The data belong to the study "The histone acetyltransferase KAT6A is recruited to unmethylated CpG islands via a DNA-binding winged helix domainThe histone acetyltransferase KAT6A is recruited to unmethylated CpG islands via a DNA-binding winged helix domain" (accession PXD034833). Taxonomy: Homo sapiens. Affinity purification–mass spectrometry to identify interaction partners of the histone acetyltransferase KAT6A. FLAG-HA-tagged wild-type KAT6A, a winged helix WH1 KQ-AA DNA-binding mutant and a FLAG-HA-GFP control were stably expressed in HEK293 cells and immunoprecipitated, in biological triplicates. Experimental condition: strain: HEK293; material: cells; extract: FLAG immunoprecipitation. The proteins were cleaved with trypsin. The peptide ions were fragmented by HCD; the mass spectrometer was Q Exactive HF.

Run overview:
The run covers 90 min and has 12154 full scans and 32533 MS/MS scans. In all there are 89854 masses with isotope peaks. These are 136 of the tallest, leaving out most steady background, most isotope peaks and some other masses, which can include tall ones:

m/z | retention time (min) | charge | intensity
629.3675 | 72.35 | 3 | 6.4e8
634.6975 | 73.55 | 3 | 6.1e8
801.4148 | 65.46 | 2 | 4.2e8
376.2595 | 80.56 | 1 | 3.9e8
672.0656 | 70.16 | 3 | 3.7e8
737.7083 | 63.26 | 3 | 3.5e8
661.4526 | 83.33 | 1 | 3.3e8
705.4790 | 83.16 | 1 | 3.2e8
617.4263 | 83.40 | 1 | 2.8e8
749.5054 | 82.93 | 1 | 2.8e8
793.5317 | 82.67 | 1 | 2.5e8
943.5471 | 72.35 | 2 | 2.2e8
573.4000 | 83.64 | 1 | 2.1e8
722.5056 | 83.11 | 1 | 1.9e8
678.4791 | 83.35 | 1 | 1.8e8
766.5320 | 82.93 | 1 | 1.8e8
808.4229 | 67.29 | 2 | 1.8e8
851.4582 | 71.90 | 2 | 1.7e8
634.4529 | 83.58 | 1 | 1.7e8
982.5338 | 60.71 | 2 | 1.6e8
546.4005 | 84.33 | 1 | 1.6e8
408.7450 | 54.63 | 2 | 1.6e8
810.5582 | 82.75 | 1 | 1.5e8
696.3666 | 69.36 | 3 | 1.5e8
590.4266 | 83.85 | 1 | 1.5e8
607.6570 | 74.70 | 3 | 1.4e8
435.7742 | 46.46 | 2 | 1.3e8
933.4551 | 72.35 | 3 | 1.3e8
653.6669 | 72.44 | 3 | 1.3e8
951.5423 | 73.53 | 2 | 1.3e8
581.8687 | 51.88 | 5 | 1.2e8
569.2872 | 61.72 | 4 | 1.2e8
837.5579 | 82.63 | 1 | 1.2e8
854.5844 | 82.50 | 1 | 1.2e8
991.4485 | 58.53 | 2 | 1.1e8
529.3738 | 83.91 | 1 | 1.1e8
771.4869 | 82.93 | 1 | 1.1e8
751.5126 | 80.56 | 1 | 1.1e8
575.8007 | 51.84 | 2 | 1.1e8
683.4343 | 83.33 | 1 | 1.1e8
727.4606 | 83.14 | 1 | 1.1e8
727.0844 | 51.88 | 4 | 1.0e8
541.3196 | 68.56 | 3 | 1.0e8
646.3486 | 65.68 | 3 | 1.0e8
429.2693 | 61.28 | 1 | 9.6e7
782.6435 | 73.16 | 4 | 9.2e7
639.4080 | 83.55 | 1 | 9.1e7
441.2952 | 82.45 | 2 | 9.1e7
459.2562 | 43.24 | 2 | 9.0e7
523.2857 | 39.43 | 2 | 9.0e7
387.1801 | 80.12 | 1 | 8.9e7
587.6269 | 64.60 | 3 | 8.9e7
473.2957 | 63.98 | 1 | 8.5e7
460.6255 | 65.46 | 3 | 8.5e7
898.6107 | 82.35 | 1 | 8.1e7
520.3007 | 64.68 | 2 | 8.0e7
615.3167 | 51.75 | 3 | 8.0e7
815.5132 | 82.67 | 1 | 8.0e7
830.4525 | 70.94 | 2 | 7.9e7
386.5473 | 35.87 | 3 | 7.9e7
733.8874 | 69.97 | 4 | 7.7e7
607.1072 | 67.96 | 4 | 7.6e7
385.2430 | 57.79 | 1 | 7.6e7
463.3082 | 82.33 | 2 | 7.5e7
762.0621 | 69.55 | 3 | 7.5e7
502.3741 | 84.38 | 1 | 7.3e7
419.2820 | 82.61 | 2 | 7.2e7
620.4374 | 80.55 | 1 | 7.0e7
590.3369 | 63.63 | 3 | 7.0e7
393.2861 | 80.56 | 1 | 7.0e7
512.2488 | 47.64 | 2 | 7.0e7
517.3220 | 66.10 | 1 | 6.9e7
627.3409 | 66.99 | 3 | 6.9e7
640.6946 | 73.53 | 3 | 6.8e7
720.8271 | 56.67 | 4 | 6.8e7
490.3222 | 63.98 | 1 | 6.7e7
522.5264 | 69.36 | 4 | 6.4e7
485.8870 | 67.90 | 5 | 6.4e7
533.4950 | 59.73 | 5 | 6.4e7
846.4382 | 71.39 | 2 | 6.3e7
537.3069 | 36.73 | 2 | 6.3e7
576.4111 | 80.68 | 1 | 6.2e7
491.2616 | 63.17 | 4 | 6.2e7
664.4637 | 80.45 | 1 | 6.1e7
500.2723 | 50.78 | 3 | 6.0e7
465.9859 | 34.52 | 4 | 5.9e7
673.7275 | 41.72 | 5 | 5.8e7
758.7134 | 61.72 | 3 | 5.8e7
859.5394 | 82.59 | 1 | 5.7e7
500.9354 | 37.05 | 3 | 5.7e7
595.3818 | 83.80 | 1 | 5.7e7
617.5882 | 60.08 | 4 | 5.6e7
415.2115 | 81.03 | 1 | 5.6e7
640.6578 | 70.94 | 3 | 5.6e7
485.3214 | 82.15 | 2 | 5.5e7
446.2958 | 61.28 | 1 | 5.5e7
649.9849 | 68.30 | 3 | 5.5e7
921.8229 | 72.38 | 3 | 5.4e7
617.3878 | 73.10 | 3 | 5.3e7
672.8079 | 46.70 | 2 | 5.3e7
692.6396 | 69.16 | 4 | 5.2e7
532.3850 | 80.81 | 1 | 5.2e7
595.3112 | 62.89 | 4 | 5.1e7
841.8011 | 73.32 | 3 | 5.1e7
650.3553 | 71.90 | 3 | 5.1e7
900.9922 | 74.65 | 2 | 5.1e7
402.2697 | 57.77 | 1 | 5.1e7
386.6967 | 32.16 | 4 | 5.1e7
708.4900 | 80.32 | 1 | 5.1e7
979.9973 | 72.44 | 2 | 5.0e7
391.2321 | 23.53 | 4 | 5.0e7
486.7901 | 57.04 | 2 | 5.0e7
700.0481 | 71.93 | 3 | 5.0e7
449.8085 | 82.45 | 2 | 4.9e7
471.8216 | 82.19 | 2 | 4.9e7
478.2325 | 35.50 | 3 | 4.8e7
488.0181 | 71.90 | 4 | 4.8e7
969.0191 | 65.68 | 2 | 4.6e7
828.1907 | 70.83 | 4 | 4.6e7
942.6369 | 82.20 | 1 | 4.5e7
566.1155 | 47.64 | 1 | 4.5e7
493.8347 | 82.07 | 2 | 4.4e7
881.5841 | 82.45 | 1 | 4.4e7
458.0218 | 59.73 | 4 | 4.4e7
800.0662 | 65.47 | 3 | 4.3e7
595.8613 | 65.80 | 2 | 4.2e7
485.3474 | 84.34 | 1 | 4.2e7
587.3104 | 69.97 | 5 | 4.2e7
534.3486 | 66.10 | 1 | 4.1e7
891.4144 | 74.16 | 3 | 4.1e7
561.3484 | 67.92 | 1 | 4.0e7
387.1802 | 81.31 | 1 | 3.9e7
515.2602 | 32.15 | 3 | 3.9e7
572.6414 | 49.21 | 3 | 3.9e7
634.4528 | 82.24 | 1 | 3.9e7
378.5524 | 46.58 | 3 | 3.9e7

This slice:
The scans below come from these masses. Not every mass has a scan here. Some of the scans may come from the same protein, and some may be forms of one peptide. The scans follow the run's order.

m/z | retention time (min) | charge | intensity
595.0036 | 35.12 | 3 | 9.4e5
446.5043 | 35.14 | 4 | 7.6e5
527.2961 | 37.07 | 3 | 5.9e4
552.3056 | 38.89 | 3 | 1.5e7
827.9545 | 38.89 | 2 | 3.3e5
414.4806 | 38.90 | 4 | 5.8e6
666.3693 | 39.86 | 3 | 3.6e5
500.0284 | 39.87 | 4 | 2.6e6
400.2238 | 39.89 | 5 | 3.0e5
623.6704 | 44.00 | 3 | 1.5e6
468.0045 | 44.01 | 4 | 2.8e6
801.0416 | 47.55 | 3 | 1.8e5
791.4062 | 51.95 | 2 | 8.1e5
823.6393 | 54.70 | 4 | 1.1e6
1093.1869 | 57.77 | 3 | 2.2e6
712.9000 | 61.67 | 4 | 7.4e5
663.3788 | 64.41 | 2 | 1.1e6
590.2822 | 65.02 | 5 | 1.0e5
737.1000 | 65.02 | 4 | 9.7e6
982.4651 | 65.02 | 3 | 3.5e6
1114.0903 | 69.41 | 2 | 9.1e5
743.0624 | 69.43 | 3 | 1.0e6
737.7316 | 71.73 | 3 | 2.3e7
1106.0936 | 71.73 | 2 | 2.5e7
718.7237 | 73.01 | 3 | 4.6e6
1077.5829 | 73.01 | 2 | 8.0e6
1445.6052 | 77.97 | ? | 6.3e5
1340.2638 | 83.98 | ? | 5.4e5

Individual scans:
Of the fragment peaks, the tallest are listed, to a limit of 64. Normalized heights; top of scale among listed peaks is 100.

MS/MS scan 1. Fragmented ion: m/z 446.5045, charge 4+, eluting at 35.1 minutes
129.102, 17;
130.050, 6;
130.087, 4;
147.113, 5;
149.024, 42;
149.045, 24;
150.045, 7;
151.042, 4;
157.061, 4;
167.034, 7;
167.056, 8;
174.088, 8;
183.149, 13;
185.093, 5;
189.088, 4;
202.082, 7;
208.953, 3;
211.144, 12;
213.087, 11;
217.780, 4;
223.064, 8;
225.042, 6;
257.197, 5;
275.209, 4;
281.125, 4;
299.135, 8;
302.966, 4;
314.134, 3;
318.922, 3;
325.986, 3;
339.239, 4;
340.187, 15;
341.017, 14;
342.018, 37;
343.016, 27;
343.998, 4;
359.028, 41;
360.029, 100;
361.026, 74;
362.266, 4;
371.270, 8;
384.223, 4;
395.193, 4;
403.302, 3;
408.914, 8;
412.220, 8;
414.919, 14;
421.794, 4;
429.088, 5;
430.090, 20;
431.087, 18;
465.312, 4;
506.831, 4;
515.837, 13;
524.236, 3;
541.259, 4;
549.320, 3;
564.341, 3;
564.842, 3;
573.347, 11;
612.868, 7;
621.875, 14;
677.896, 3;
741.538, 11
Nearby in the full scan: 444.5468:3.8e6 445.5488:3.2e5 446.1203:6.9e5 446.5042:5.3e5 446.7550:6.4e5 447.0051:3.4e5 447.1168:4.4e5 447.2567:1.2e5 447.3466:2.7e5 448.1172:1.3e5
Annotated peaks: 129.102 y1-H2O | 130.087 y1-NH3 | 147.113 y1 | 174.088 a2 | 202.082 b2 | 257.197 y2-H2O | 275.209 y2 | 281.125 b3-H2O | 299.135 b3 | 314.134 internal PDT | 339.239 internal PLK | 340.187 internal PLE | 371.270 y6^2 | 384.223 a4 | 395.193 b4-NH3 | 403.302 y3 | 412.220 b4 | 414.919 y11^3 | 421.794 y7^2 | 465.312 y8^2 | 506.831 y9-H2O^2 | 515.837 y9^2 | 524.236 b5-NH3 | 541.259 b5 | 564.341 y10-H2O^2 | 564.842 y10-NH3^2 | 573.347 y10^2 | 612.868 y11-H2O^2 | 621.875 y11^2 | 741.538 y6
Interpretation: NSPLEPDTSTPLKKKK, very strong, 99%

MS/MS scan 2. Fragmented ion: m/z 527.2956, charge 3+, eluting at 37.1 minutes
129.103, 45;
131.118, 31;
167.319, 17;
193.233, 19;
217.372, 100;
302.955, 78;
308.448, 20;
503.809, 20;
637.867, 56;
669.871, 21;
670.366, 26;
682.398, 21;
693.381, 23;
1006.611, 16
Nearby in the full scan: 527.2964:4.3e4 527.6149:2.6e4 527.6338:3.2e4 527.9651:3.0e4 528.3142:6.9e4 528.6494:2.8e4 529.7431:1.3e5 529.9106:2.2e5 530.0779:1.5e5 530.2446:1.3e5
Annotated peaks: 503.809 y9^2 | 637.867 y12-CH4SO^2 | 669.871 y12^2 | 682.398 y6 | 1006.611 y9
Interpretation: LQGQM(ox)PVKGHISIR, weak, 60%; else none of these, weak, 40%

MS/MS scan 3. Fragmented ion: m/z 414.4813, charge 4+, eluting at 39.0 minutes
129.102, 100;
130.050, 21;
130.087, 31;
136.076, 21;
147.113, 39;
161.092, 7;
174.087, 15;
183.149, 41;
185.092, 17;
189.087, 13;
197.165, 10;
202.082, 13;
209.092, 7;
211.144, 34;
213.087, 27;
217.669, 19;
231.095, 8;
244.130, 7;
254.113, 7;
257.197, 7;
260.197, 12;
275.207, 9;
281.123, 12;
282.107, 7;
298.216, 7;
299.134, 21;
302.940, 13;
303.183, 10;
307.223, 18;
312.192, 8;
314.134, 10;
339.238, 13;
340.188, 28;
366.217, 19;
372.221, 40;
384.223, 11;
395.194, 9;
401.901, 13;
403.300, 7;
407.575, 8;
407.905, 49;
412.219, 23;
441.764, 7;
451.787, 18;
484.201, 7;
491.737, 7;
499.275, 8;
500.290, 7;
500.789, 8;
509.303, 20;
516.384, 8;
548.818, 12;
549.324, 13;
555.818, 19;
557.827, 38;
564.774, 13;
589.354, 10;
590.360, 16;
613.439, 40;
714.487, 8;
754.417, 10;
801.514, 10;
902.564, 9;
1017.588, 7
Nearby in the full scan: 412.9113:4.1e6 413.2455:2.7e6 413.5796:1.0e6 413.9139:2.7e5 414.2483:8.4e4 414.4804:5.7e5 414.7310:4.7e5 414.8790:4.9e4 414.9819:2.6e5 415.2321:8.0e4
Relative to scan 1, the neutral mass is about 128.09 Da lighter. Shared peaks include that scan's b2, b3, b4, y1, y2 and y3. Moved by the same mass, divided by the ion's charge: scan 1's y6 to 613.439 (y5 here), y6^2 to 307.223 (y5^2 here), y9^2 to 451.787 (y8^2 here), y10^2 to 509.303 (y9^2 here), y11^2 to 557.827 (y10^2 here).
Annotated peaks: 129.102 y1-H2O | 130.087 y1-NH3 | 147.113 y1 | 161.092 internal TS-CO | 174.087 a2 | 183.149 internal PL-CO | 185.092 internal SP | 189.087 internal TS | 202.082 b2 | 211.144 internal PL | 213.087 internal PD | 257.197 y2-H2O | 275.207 y2 | 281.123 b3-H2O | 282.107 b3-NH3 | 299.134 b3 | 307.223 y5^2 | 312.192 internal TPL | 314.134 internal PDT | 339.238 internal PLK | 340.188 internal PLE | 372.221 y10^3 | 384.223 a4 | 395.194 b4-NH3 | 403.300 y3 | 412.219 b4 | 451.787 y8^2 | 500.290 y9-H2O^2 | 500.789 y9-NH3^2 | 509.303 y9^2 | 516.384 y4 | 548.818 y10-H2O^2 | 549.324 y10-H2O^2 iso1 | 557.827 y10^2 | 613.439 y5 | 714.487 y6 | 801.514 y7 | 902.564 y8 | 1017.588 y9
Interpretation: NSPLEPDTSTPLKKK, very strong, 99%

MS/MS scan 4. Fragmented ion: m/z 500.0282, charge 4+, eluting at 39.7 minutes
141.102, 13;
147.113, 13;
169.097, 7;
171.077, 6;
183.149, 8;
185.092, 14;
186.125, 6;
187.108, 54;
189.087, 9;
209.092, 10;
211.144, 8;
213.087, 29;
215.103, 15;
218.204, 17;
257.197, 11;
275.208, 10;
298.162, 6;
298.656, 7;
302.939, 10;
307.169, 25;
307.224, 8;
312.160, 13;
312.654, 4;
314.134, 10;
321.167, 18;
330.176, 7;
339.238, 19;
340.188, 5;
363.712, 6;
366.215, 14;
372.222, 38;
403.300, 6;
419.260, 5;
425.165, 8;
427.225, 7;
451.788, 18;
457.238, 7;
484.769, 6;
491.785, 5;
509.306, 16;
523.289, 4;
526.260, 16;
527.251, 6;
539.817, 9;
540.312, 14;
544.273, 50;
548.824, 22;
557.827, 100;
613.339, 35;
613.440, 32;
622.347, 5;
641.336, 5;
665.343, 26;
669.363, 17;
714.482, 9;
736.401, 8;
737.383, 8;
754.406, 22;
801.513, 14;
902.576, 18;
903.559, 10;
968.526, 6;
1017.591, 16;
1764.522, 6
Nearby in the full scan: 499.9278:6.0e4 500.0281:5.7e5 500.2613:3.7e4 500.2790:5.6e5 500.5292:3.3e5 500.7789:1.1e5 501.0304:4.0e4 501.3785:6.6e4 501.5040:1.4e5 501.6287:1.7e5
Against scan 3, this peptide measures about 342.19 Da heavier. The peaks in common include scan 3's y6, y7, y8, y8^2, y9, y9^2, y10^2 and y10^3. Moved by the same mass: that scan's b2 to 544.273 (b5 here), b3 to 641.336 (b6 here), b4 to 754.406 (b7 here).
Annotated peaks: 147.113 y1 | 171.077 internal TS-H2O | 183.149 internal PL-CO | 185.092 internal SP | 187.108 a2 | 189.087 internal TS | 211.144 internal PL | 213.087 internal PD | 215.103 b2 | 257.197 y2-H2O | 275.208 y2 | 307.224 y5^2 | 312.160 b6-H2O^2 | 312.654 b6-NH3^2 | 314.134 internal PDT | 321.167 b6^2 | 330.176 internal KNS | 339.238 internal PLK | 340.188 internal PLE | 372.222 y10^3 | 403.300 y3 | 451.788 y8^2 | 457.238 b4 | 509.306 y9^2 | 526.260 b5-H2O | 527.251 b5-NH3 | 544.273 b5 | 548.824 y10-H2O^2 | 557.827 y10^2 | 613.339 y11-H2O^2 | 613.440 y5 | 622.347 y11^2 | 641.336 b6 | 714.482 y6 | 736.401 b7-H2O | 737.383 b7-NH3 | 754.406 b7 | 801.513 y7 | 902.576 y8 | 1017.591 y9
Interpretation: DVKNSPLEPDTSTPLKKK, very strong, 99%

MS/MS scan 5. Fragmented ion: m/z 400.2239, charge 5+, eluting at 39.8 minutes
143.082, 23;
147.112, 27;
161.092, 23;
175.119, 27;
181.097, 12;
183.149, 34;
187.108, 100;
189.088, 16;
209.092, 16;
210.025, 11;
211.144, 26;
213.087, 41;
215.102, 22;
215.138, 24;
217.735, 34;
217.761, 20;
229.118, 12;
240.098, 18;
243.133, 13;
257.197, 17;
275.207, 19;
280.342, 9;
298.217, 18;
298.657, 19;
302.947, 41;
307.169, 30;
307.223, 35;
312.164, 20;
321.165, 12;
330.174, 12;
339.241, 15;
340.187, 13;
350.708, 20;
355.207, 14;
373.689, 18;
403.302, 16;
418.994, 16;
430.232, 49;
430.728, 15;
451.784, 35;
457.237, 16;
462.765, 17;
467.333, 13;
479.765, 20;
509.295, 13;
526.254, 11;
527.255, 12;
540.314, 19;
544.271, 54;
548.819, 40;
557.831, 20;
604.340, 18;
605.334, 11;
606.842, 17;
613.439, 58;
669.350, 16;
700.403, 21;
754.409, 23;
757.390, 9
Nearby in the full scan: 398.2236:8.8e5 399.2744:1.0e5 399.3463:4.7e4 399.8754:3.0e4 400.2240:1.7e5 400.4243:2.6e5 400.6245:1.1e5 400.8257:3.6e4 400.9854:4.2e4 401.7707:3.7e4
Same neutral mass as scan 4, at another charge and at about the same time. Recurring here: that scan's y1, y2, y3, y5, y5^2, y8^2, y9^2 and y10^2.
Annotated peaks: 147.112 y1 | 187.108 a2 | 215.102 b2 | 257.197 y2-H2O | 275.207 y2 | 307.223 y5^2 | 312.164 b6-H2O^2 | 321.165 b6^2 | 330.174 internal KNS | 340.187 internal PLE | 403.302 y3 | 451.784 y8^2 | 457.237 b4 | 467.333 internal PLKK | 509.295 y9^2 | 526.254 b5-H2O | 544.271 b5 | 548.819 y10-H2O^2 | 557.831 y10^2 | 613.439 y5 | 754.409 b7
Interpretation: DVKNSPLEPDTSTPLKKK, very strong, 99%

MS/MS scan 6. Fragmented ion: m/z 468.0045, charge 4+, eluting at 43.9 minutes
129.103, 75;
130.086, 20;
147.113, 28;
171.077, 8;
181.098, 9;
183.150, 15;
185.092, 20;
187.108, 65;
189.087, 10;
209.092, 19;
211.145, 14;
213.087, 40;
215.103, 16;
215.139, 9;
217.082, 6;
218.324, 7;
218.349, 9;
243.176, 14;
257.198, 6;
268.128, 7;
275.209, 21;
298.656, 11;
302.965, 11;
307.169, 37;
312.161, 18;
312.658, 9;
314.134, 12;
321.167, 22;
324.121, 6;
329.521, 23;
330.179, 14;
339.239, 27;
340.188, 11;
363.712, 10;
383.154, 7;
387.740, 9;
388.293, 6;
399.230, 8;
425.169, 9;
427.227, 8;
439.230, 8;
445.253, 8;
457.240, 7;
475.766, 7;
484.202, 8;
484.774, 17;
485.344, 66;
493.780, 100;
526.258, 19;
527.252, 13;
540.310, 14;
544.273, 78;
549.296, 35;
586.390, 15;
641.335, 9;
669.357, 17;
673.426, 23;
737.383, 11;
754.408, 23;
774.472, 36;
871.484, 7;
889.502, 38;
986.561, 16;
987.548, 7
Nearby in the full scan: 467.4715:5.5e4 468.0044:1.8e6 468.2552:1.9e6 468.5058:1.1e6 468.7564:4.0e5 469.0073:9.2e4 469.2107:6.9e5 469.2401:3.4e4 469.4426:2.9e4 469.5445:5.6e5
Against scan 5, this peptide measures about 128.09 Da lighter. Recurring here: that scan's b2, b4, b5, b6^2, b7, y1 and y2. Shifted by that mass, divided by the ion's charge: that scan's y5 to 485.344 (y4 here), y5^2 to 243.176 (y4^2 here), y8^2 to 387.740 (y7^2 here), y9^2 to 445.253 (y8^2 here), y10^2 to 493.780 (y9^2 here).
Annotated peaks: 129.103 y1-H2O | 130.086 y1-NH3 | 147.113 y1 | 171.077 internal TS-H2O | 183.150 internal PL-CO | 185.092 internal SP | 187.108 a2 | 189.087 internal TS | 211.145 internal PL | 213.087 internal PD | 215.103 b2 | 217.082 internal DT | 243.176 y4^2 | 257.198 y2-H2O | 275.209 y2 | 312.161 b6-H2O^2 | 312.658 b6-NH3^2 | 314.134 internal PDT | 321.167 b6^2 | 329.521 y9^3 | 330.179 internal KNS | 339.239 internal PLK | 340.188 internal PLE | 387.740 y7^2 | 388.293 y3 | 427.227 internal KNSP | 439.230 b4-H2O | 445.253 y8^2 | 457.240 b4 | 484.774 y9-H2O^2 | 485.344 y4 | 493.780 y9^2 | 526.258 b5-H2O | 527.252 b5-NH3 | 544.273 b5 | 549.296 y10-H2O^2 | 586.390 y5 | 641.335 b6 | 673.426 y6 | 737.383 b7-NH3 | 754.408 b7 | 774.472 y7 | 871.484 y8-H2O | 889.502 y8 | 986.561 y9
Interpretation: DVKNSPLEPDTSTPLKK, very strong, 99%

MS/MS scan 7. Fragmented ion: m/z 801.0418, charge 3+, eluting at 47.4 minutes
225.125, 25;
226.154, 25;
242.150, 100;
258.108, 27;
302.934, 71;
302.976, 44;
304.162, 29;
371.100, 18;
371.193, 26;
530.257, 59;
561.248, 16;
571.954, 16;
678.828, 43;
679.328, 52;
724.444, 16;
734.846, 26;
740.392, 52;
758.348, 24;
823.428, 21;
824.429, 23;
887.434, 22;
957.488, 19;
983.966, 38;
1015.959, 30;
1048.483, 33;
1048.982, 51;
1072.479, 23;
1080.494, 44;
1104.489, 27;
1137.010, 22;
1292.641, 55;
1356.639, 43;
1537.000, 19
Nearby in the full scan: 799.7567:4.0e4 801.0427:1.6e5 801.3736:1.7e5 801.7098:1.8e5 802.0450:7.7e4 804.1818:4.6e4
Annotated peaks: 225.125 b2-NH3 | 226.154 internal PK | 242.150 b2 | 258.108 internal QE | 304.162 y2 | 371.193 b3 | 530.257 y4 | 678.828 y11^2 | 679.328 y11^2 iso1 | 734.846 y12-NH3^2 | 740.392 y6 | 823.428 y7-CH4SO | 887.434 y7 | 983.966 y17-CH4SO^2 | 1015.959 y17^2 | 1048.483 y18-CH4SO^2 | 1048.982 y18-CH4SO^2 iso1 | 1080.494 y18^2 | 1356.639 y11
Interpretation: IQESEETVEPKEDM(ox)PLPEER, strong, 90%

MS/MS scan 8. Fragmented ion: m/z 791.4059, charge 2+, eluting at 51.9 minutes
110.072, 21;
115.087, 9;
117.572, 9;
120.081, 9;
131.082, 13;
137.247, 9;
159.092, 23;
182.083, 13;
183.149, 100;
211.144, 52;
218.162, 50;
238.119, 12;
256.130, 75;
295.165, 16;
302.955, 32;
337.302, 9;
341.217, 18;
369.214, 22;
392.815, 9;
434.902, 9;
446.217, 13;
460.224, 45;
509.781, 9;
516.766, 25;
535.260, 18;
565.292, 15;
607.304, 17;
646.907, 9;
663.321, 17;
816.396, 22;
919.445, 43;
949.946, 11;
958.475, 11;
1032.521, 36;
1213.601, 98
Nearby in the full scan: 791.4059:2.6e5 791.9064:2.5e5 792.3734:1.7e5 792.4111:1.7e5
Annotated peaks: 110.072 imm H | 131.082 a2 | 182.083 y1 | 238.119 b3-H2O | 256.130 b3 | 295.165 y2 | 341.217 a4 | 369.214 b4 | 535.260 internal PSAAAH | 607.304 y11^2 | 816.396 y6 | 958.475 y8 | 1213.601 y11
Interpretation: SAPLPSAAAHQQQLY, strong, 90%

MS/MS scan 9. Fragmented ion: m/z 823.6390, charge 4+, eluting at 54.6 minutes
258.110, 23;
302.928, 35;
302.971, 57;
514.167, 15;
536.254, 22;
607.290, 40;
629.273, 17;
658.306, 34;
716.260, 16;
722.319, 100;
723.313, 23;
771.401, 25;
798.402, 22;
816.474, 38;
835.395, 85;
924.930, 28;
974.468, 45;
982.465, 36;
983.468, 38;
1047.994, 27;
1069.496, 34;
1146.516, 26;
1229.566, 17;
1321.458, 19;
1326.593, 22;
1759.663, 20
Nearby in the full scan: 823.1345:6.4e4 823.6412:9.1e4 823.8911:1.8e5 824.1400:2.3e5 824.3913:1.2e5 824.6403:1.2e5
Annotated peaks: 258.110 internal EQ | 536.254 y4 | 607.290 y5 | 629.273 b5 | 722.319 y6 | 771.401 y7-CH4SO | 835.395 y7 | 924.930 b16-H2O^2 | 974.468 b17-H2O^2 | 982.465 y8 | 983.468 b8 | 1069.496 y9 | 1146.516 b20-H2O^2 | 1326.593 b11
Interpretation: ELEEQPTREDVKEEPGVQESFLDANM(ox)QK, strong, 90%

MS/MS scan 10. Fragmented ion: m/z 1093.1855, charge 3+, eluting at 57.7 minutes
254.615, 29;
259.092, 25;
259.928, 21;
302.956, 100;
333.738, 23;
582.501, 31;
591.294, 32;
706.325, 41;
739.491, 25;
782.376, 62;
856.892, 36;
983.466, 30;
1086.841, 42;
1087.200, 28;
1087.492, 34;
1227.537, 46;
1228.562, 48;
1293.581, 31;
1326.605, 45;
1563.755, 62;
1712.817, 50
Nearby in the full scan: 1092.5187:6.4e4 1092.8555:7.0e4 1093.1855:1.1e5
Annotated peaks: 259.092 internal EE | 591.294 y5 | 706.325 y6 | 782.376 y14^2 | 856.892 b14^2 | 983.466 b8 | 1086.841 prec-NH3^3 | 1227.537 b10 | 1293.581 y11-NH3 | 1326.605 b11 | 1563.755 y14 | 1712.817 b14
Interpretation: ELEEQPTREDVKEEPGVQESFLDANMQK isolated at M+2, weak, 60%; else none of these, weak, 40%

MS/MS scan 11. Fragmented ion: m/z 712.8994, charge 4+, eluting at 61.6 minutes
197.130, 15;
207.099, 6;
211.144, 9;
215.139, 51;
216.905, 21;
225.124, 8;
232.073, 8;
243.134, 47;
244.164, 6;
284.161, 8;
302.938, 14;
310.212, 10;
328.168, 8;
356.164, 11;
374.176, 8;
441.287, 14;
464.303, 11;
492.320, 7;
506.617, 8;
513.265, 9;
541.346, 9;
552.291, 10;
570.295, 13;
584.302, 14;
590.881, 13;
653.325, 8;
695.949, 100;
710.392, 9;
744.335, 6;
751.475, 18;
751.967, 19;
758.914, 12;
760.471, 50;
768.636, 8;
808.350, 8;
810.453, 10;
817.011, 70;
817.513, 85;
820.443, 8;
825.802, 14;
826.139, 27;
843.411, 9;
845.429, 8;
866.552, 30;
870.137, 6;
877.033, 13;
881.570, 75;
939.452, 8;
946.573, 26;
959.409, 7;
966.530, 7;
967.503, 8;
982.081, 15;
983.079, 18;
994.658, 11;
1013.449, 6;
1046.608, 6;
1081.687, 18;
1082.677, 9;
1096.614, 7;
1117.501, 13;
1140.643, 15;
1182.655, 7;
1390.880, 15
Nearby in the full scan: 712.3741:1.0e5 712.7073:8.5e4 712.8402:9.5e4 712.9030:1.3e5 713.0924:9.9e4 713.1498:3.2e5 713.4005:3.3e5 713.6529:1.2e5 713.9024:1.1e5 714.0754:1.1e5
Annotated peaks: 197.130 internal PV | 211.144 internal PI | 215.139 a2 | 225.124 b2-H2O | 243.134 b2 | 244.164 y2 | 284.161 internal PVS | 310.212 internal PIV | 328.168 internal MPV | 356.164 b3-H2O | 374.176 b3 | 441.287 y8^2 | 464.303 y13^3 | 513.265 internal PVSTQ | 541.346 y10^2 | 552.291 b5-H2O | 570.295 b5 | 584.302 internal PVSTQA | 590.881 y11^2 | 695.949 y13^2 | 760.471 y14^2 | 817.011 y15^2 | 817.513 y15^2 iso1 | 825.802 y23^3 | 826.139 y23^3 iso1 | 866.552 y16^2 | 881.570 y8 | 939.452 b9-H2O | 946.573 y17^2 | 982.081 y18^2 | 994.658 y9 | 1081.687 y10 | 1117.501 b10 | 1390.880 y13
Interpretation: EIMPVSTQAC(cam)VIEPIVSIPKAGRKPK, very strong, 99%

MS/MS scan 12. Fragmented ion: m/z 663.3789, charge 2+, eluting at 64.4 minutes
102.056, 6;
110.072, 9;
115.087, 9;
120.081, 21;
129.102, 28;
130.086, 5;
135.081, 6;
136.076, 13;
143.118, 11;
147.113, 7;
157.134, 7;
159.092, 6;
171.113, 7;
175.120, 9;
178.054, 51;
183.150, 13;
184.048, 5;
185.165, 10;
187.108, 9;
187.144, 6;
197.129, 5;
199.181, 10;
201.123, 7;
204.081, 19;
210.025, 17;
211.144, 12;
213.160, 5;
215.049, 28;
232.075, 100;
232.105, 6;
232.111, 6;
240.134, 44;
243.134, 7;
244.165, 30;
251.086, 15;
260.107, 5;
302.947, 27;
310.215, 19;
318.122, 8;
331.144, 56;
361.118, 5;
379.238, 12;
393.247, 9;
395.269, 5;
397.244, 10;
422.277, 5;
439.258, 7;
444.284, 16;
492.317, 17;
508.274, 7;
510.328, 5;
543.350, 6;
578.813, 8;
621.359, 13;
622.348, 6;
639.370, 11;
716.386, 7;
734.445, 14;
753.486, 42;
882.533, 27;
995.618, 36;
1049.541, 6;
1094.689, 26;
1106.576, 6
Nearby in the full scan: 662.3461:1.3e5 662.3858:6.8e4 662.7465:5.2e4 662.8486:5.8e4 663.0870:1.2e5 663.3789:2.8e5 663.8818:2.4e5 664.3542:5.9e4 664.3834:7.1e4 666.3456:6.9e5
Annotated peaks: 102.056 imm E | 129.102 y1-H2O | 130.086 y1-NH3 | 147.113 y1 | 204.081 a2 | 232.075 b2 | 244.165 y2 | 310.215 internal PIV | 331.144 b3 | 397.244 internal PIVS | 439.258 internal VIEP | 444.284 y4 | 510.328 internal PIVSI | 543.350 y5 | 753.486 y7 | 882.533 y8 | 995.618 y9 | 1094.689 y10
Interpretation: AC(cam)VIEPIVSIPK, very strong, 99%

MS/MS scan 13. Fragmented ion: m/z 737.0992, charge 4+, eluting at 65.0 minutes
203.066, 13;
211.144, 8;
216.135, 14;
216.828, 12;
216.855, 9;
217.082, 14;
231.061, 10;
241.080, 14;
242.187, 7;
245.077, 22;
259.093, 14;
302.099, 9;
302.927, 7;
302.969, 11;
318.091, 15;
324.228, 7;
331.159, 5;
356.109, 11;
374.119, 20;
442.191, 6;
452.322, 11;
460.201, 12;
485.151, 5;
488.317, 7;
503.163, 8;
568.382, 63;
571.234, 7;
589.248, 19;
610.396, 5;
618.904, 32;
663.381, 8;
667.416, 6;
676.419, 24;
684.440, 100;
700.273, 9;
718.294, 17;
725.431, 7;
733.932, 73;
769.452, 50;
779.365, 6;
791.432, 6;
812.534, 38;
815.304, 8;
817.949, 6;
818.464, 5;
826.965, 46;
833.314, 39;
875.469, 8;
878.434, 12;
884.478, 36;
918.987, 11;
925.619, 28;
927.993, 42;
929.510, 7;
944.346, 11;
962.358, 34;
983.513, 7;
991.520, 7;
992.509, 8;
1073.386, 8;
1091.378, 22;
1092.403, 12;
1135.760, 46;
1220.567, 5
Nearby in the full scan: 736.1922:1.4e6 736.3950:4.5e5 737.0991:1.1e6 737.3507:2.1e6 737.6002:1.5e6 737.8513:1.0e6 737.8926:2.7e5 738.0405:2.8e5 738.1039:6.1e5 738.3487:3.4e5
Annotated peaks: 203.066 internal SD | 211.144 internal PI | 216.135 b2 | 217.082 internal ES | 231.061 internal DD | 241.080 internal EE-H2O | 242.187 internal LK | 245.077 internal DE | 259.093 internal EE | 302.099 internal DDA | 318.091 internal SDD | 324.228 internal PIL | 331.159 b3 | 356.109 internal DEE-H2O | 374.119 internal DEE | 442.191 b4-H2O | 452.322 internal PILK | 460.201 b4 | 488.317 y4 | 503.163 internal DEEE | 568.382 y10^2 | 571.234 b5-H2O | 589.248 b5 | 610.396 y11-NH3^2 | 618.904 y11^2 | 667.416 y6-NH3 | 676.419 y12^2 | 684.440 y6 | 700.273 b6-H2O | 718.294 b6 | 733.932 y13^2 | 769.452 y14^2 | 812.534 y7 | 815.304 b7-H2O | 817.949 y15-H2O^2 | 826.965 y15^2 | 833.314 b7 | 875.469 y16-H2O^2 | 884.478 y16^2 | 918.987 y17-H2O^2 | 925.619 y8 | 927.993 y17^2 | 944.346 b8-H2O | 962.358 b8 | 983.513 y18-H2O^2 | 992.509 y18^2 | 1073.386 b9-H2O | 1135.760 y10
Interpretation: SKDEEEDEESDDADDTPILKPVSLLR, very strong, 99%
Probable co-eluting peptide: LGEHNIDVLEGNEQFINAAK/3 at m/z 737.71, with 663.381 y6 | 779.365 b7 | 878.434 b8 | 991.520 b9

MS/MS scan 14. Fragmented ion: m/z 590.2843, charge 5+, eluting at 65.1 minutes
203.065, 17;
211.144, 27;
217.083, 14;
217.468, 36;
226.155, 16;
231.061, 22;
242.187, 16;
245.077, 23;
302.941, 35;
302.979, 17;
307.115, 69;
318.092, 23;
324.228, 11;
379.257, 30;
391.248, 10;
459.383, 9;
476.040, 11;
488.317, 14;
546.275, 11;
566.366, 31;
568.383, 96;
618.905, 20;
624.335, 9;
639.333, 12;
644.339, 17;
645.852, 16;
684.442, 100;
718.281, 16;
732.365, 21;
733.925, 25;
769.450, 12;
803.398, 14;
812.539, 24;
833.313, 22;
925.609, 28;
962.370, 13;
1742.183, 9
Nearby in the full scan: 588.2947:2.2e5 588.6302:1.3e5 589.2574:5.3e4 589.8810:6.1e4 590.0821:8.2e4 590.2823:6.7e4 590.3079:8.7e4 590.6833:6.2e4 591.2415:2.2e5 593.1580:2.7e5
Annotated peaks: 203.065 internal SD | 211.144 internal PI | 217.083 internal ES | 226.155 internal KP | 231.061 internal DD | 242.187 internal LK | 245.077 internal DE | 318.092 internal SDD | 324.228 internal PIL | 379.257 y10^3 | 488.317 y4 | 568.383 y10^2 | 618.905 y11^2 | 684.442 y6 | 718.281 b6 | 733.925 y13^2 | 769.450 y14^2 | 812.539 y7 | 833.313 b7 | 925.609 y8 | 962.370 b8
Interpretation: SKDEEEDEESDDADDTPILKPVSLLR isolated at M+2, strong, 90%

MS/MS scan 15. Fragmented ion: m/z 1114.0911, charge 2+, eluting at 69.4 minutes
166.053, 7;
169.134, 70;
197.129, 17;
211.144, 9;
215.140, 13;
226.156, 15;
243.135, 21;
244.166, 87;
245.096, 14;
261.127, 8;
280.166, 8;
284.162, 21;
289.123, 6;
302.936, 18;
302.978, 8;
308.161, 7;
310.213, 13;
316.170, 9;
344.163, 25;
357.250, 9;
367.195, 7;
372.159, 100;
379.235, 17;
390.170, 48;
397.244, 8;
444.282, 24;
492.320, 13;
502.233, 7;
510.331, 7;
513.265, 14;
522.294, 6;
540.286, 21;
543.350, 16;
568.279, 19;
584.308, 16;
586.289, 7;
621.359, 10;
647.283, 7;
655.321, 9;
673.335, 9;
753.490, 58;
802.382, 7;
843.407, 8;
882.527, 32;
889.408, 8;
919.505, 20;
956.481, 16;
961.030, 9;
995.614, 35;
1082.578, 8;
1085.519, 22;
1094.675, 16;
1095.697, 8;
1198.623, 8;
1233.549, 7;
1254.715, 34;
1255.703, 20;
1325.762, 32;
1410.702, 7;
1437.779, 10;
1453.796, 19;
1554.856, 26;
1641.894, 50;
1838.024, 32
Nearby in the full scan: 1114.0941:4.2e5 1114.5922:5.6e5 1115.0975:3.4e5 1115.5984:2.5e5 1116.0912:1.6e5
Compared with scan 12, the neutral mass is about 901.42 Da heavier. The peaks in common include that scan's y2, y4, y5, y7, y8, y9 and y10.
Annotated peaks: 169.134 internal PV-CO | 197.129 internal PV | 211.144 internal PI | 215.140 a2 | 226.156 y2-H2O | 243.135 b2 | 244.166 y2 | 245.096 internal M(ox)P | 261.127 internal IM(ox) | 284.162 internal PVS | 310.213 internal PIV | 344.163 internal M(ox)PV | 357.250 y3 | 372.159 b3-H2O | 390.170 b3 | 397.244 internal PIVS | 444.282 y4 | 502.233 internal C(cam)VIE | 510.331 internal PIVSI | 513.265 internal PVSTQ | 522.294 b5-CH4SO | 543.350 y5 | 568.279 b5-H2O | 584.308 internal PVSTQA | 586.289 b5 | 655.321 b6-H2O | 673.335 b6 | 753.490 y7 | 882.527 y8 | 919.505 y17^2 | 995.614 y9 | 1094.675 y10 | 1254.715 y11 | 1325.762 y12 | 1410.702 b13-CH4SO | 1453.796 y13 | 1554.856 y14 | 1641.894 y15 | 1838.024 y17
Interpretation: EIM(ox)PVSTQAC(cam)VIEPIVSIPK, very strong, 99%

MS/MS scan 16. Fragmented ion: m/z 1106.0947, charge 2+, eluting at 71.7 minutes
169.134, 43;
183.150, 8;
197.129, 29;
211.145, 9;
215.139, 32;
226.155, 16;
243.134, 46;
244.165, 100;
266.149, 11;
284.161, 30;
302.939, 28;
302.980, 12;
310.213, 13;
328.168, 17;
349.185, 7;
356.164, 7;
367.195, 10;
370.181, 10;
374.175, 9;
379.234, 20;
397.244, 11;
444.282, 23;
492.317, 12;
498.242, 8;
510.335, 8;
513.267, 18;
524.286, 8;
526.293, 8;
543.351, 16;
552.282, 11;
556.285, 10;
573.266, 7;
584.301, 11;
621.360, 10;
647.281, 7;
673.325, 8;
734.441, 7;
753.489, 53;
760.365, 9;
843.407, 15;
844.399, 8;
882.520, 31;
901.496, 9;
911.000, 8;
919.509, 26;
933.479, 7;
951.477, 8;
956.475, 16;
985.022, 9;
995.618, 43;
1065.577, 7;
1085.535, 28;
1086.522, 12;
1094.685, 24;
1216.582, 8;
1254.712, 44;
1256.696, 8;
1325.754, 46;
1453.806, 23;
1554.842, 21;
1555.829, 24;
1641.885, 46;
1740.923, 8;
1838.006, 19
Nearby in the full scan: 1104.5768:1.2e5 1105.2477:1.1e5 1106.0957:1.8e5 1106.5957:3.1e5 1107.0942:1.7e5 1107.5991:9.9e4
Relative to scan 15, this peptide measures about 15.99 Da lighter. The peaks in common include that scan's y10, y11, y12, y13, y14, y15, y17 and y17^2. Moved by the same mass: that scan's b3 to 374.175.
Annotated peaks: 169.134 internal PV-CO | 183.150 internal PI-CO | 197.129 internal PV | 211.145 internal PI | 215.139 a2 | 226.155 y2-H2O | 243.134 b2 | 244.165 y2 | 266.149 internal PVS-H2O | 284.161 internal PVS | 310.213 internal PIV | 328.168 internal MPV | 356.164 b3-H2O | 374.175 b3 | 397.244 internal PIVS | 444.282 y4 | 513.267 internal PVSTQ | 543.351 y5 | 552.282 b5-H2O | 584.301 internal PVSTQA | 753.489 y7 | 882.520 y8 | 911.000 y17-NH3^2 | 919.509 y17^2 | 985.022 y18^2 | 995.618 y9 | 1094.685 y10 | 1216.582 b11 | 1254.712 y11 | 1325.754 y12 | 1453.806 y13 | 1554.842 y14 | 1641.885 y15 | 1838.006 y17
Interpretation: EIMPVSTQAC(cam)VIEPIVSIPK, very strong, 99%

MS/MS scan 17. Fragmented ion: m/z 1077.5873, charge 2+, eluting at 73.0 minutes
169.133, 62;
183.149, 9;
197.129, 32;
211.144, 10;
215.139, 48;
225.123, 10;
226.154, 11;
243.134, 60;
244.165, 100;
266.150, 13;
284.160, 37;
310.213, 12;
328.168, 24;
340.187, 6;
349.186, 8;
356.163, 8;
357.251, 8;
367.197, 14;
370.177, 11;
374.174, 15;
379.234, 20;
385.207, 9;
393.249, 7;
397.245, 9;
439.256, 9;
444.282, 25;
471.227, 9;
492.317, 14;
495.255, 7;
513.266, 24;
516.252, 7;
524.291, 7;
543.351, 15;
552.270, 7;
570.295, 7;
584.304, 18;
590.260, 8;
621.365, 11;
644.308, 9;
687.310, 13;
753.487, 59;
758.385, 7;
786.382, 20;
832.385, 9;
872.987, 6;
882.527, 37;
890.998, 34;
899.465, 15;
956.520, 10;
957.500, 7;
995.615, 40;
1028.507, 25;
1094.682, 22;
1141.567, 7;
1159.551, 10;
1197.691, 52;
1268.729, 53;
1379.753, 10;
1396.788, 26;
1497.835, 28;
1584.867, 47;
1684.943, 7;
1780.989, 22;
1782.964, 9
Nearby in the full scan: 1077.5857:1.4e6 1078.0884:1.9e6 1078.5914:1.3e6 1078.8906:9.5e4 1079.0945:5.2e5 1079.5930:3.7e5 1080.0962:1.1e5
Compared with scan 16, the neutral mass is about 57.01 Da lighter. Recurring here: scan 16's b3, y2, y4, y5, y7, y8, y9 and y10. Moved by the same mass: that scan's b11 to 1159.551, y11 to 1197.691, y12 to 1268.729, y13 to 1396.788, y14 to 1497.835.
Annotated peaks: 169.133 internal PV-CO | 183.149 internal PI-CO | 197.129 internal PV | 211.144 internal PI | 215.139 a2 | 225.123 b2-H2O | 226.154 y2-H2O | 243.134 b2 | 244.165 y2 | 266.150 internal PVS-H2O | 284.160 internal PVS | 310.213 internal PIV | 328.168 internal MPV | 340.187 internal IEP | 356.163 b3-H2O | 357.251 y3 | 374.174 b3 | 385.207 internal PVST | 397.245 internal PIVS | 439.256 internal VIEP | 444.282 y4 | 471.227 b4 | 513.266 internal PVSTQ | 543.351 y5 | 570.295 b5 | 584.304 internal PVSTQA | 753.487 y7 | 882.527 y8 | 890.998 y17^2 | 956.520 y18^2 | 995.615 y9 | 1094.682 y10 | 1159.551 b11 | 1197.691 y11 | 1268.729 y12 | 1379.753 y13-NH3 | 1396.788 y13 | 1497.835 y14 | 1584.867 y15 | 1780.989 y17
Interpretation: EIMPVSTQACVIEPIVSIPK, strong, 90%

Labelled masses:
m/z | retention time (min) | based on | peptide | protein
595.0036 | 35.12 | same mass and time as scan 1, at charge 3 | NSPLEPDTSTPLKKKK | KAT6A
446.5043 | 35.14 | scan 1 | NSPLEPDTSTPLKKKK | KAT6A
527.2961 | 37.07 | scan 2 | LQGQM(ox)PVKGHISIR (uncertain) | KAT6A, if the peptide is right
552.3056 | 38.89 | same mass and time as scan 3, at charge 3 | NSPLEPDTSTPLKKK | KAT6A
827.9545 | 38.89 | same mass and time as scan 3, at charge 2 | NSPLEPDTSTPLKKK | KAT6A
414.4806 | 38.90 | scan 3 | NSPLEPDTSTPLKKK | KAT6A
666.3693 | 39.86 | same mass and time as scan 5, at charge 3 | DVKNSPLEPDTSTPLKKK | KAT6A
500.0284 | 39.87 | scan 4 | DVKNSPLEPDTSTPLKKK | KAT6A
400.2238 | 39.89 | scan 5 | DVKNSPLEPDTSTPLKKK | KAT6A
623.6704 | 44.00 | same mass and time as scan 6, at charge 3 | DVKNSPLEPDTSTPLKK | KAT6A
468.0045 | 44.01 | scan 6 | DVKNSPLEPDTSTPLKK | KAT6A
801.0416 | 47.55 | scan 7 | IQESEETVEPKEDM(ox)PLPEER | KAT6A
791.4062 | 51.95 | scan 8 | SAPLPSAAAHQQQLY | KAT6A
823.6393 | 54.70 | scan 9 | ELEEQPTREDVKEEPGVQESFLDANM(ox)QK | KAT6A
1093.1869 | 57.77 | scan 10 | ELEEQPTREDVKEEPGVQESFLDANMQK isolated at M+2 (uncertain) | KAT6A, if the peptide is right
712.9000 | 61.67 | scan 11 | EIMPVSTQAC(cam)VIEPIVSIPKAGRKPK | KAT6A
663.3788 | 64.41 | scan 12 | AC(cam)VIEPIVSIPK | KAT6A
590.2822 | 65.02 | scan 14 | SKDEEEDEESDDADDTPILKPVSLLR isolated at M+2 | KAT6A
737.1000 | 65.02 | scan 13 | SKDEEEDEESDDADDTPILKPVSLLR | KAT6A
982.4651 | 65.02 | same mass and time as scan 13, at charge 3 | SKDEEEDEESDDADDTPILKPVSLLR | KAT6A
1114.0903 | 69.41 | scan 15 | EIM(ox)PVSTQAC(cam)VIEPIVSIPK | KAT6A
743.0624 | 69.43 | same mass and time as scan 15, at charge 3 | EIM(ox)PVSTQAC(cam)VIEPIVSIPK | KAT6A
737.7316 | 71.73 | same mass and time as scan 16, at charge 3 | EIMPVSTQAC(cam)VIEPIVSIPK | KAT6A
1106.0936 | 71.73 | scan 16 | EIMPVSTQAC(cam)VIEPIVSIPK | KAT6A
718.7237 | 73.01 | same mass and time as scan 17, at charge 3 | EIMPVSTQACVIEPIVSIPK | KAT6A
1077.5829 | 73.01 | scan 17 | EIMPVSTQACVIEPIVSIPK | KAT6A
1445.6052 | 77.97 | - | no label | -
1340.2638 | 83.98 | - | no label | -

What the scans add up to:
- Scans 1, 3, 4, 5, 6, 7, 8, 9, 11, 12, 13, 14, 15, 16 and 17: 11 peptides of Histone acetyltransferase KAT6A (KAT6A, Q92794). These scans cover residues 1104-1129, 1132-1150, 1178-1223, 1331-1358 and 1861-1875 of its 2004 residues. Scans 2 and 10 may belong here too.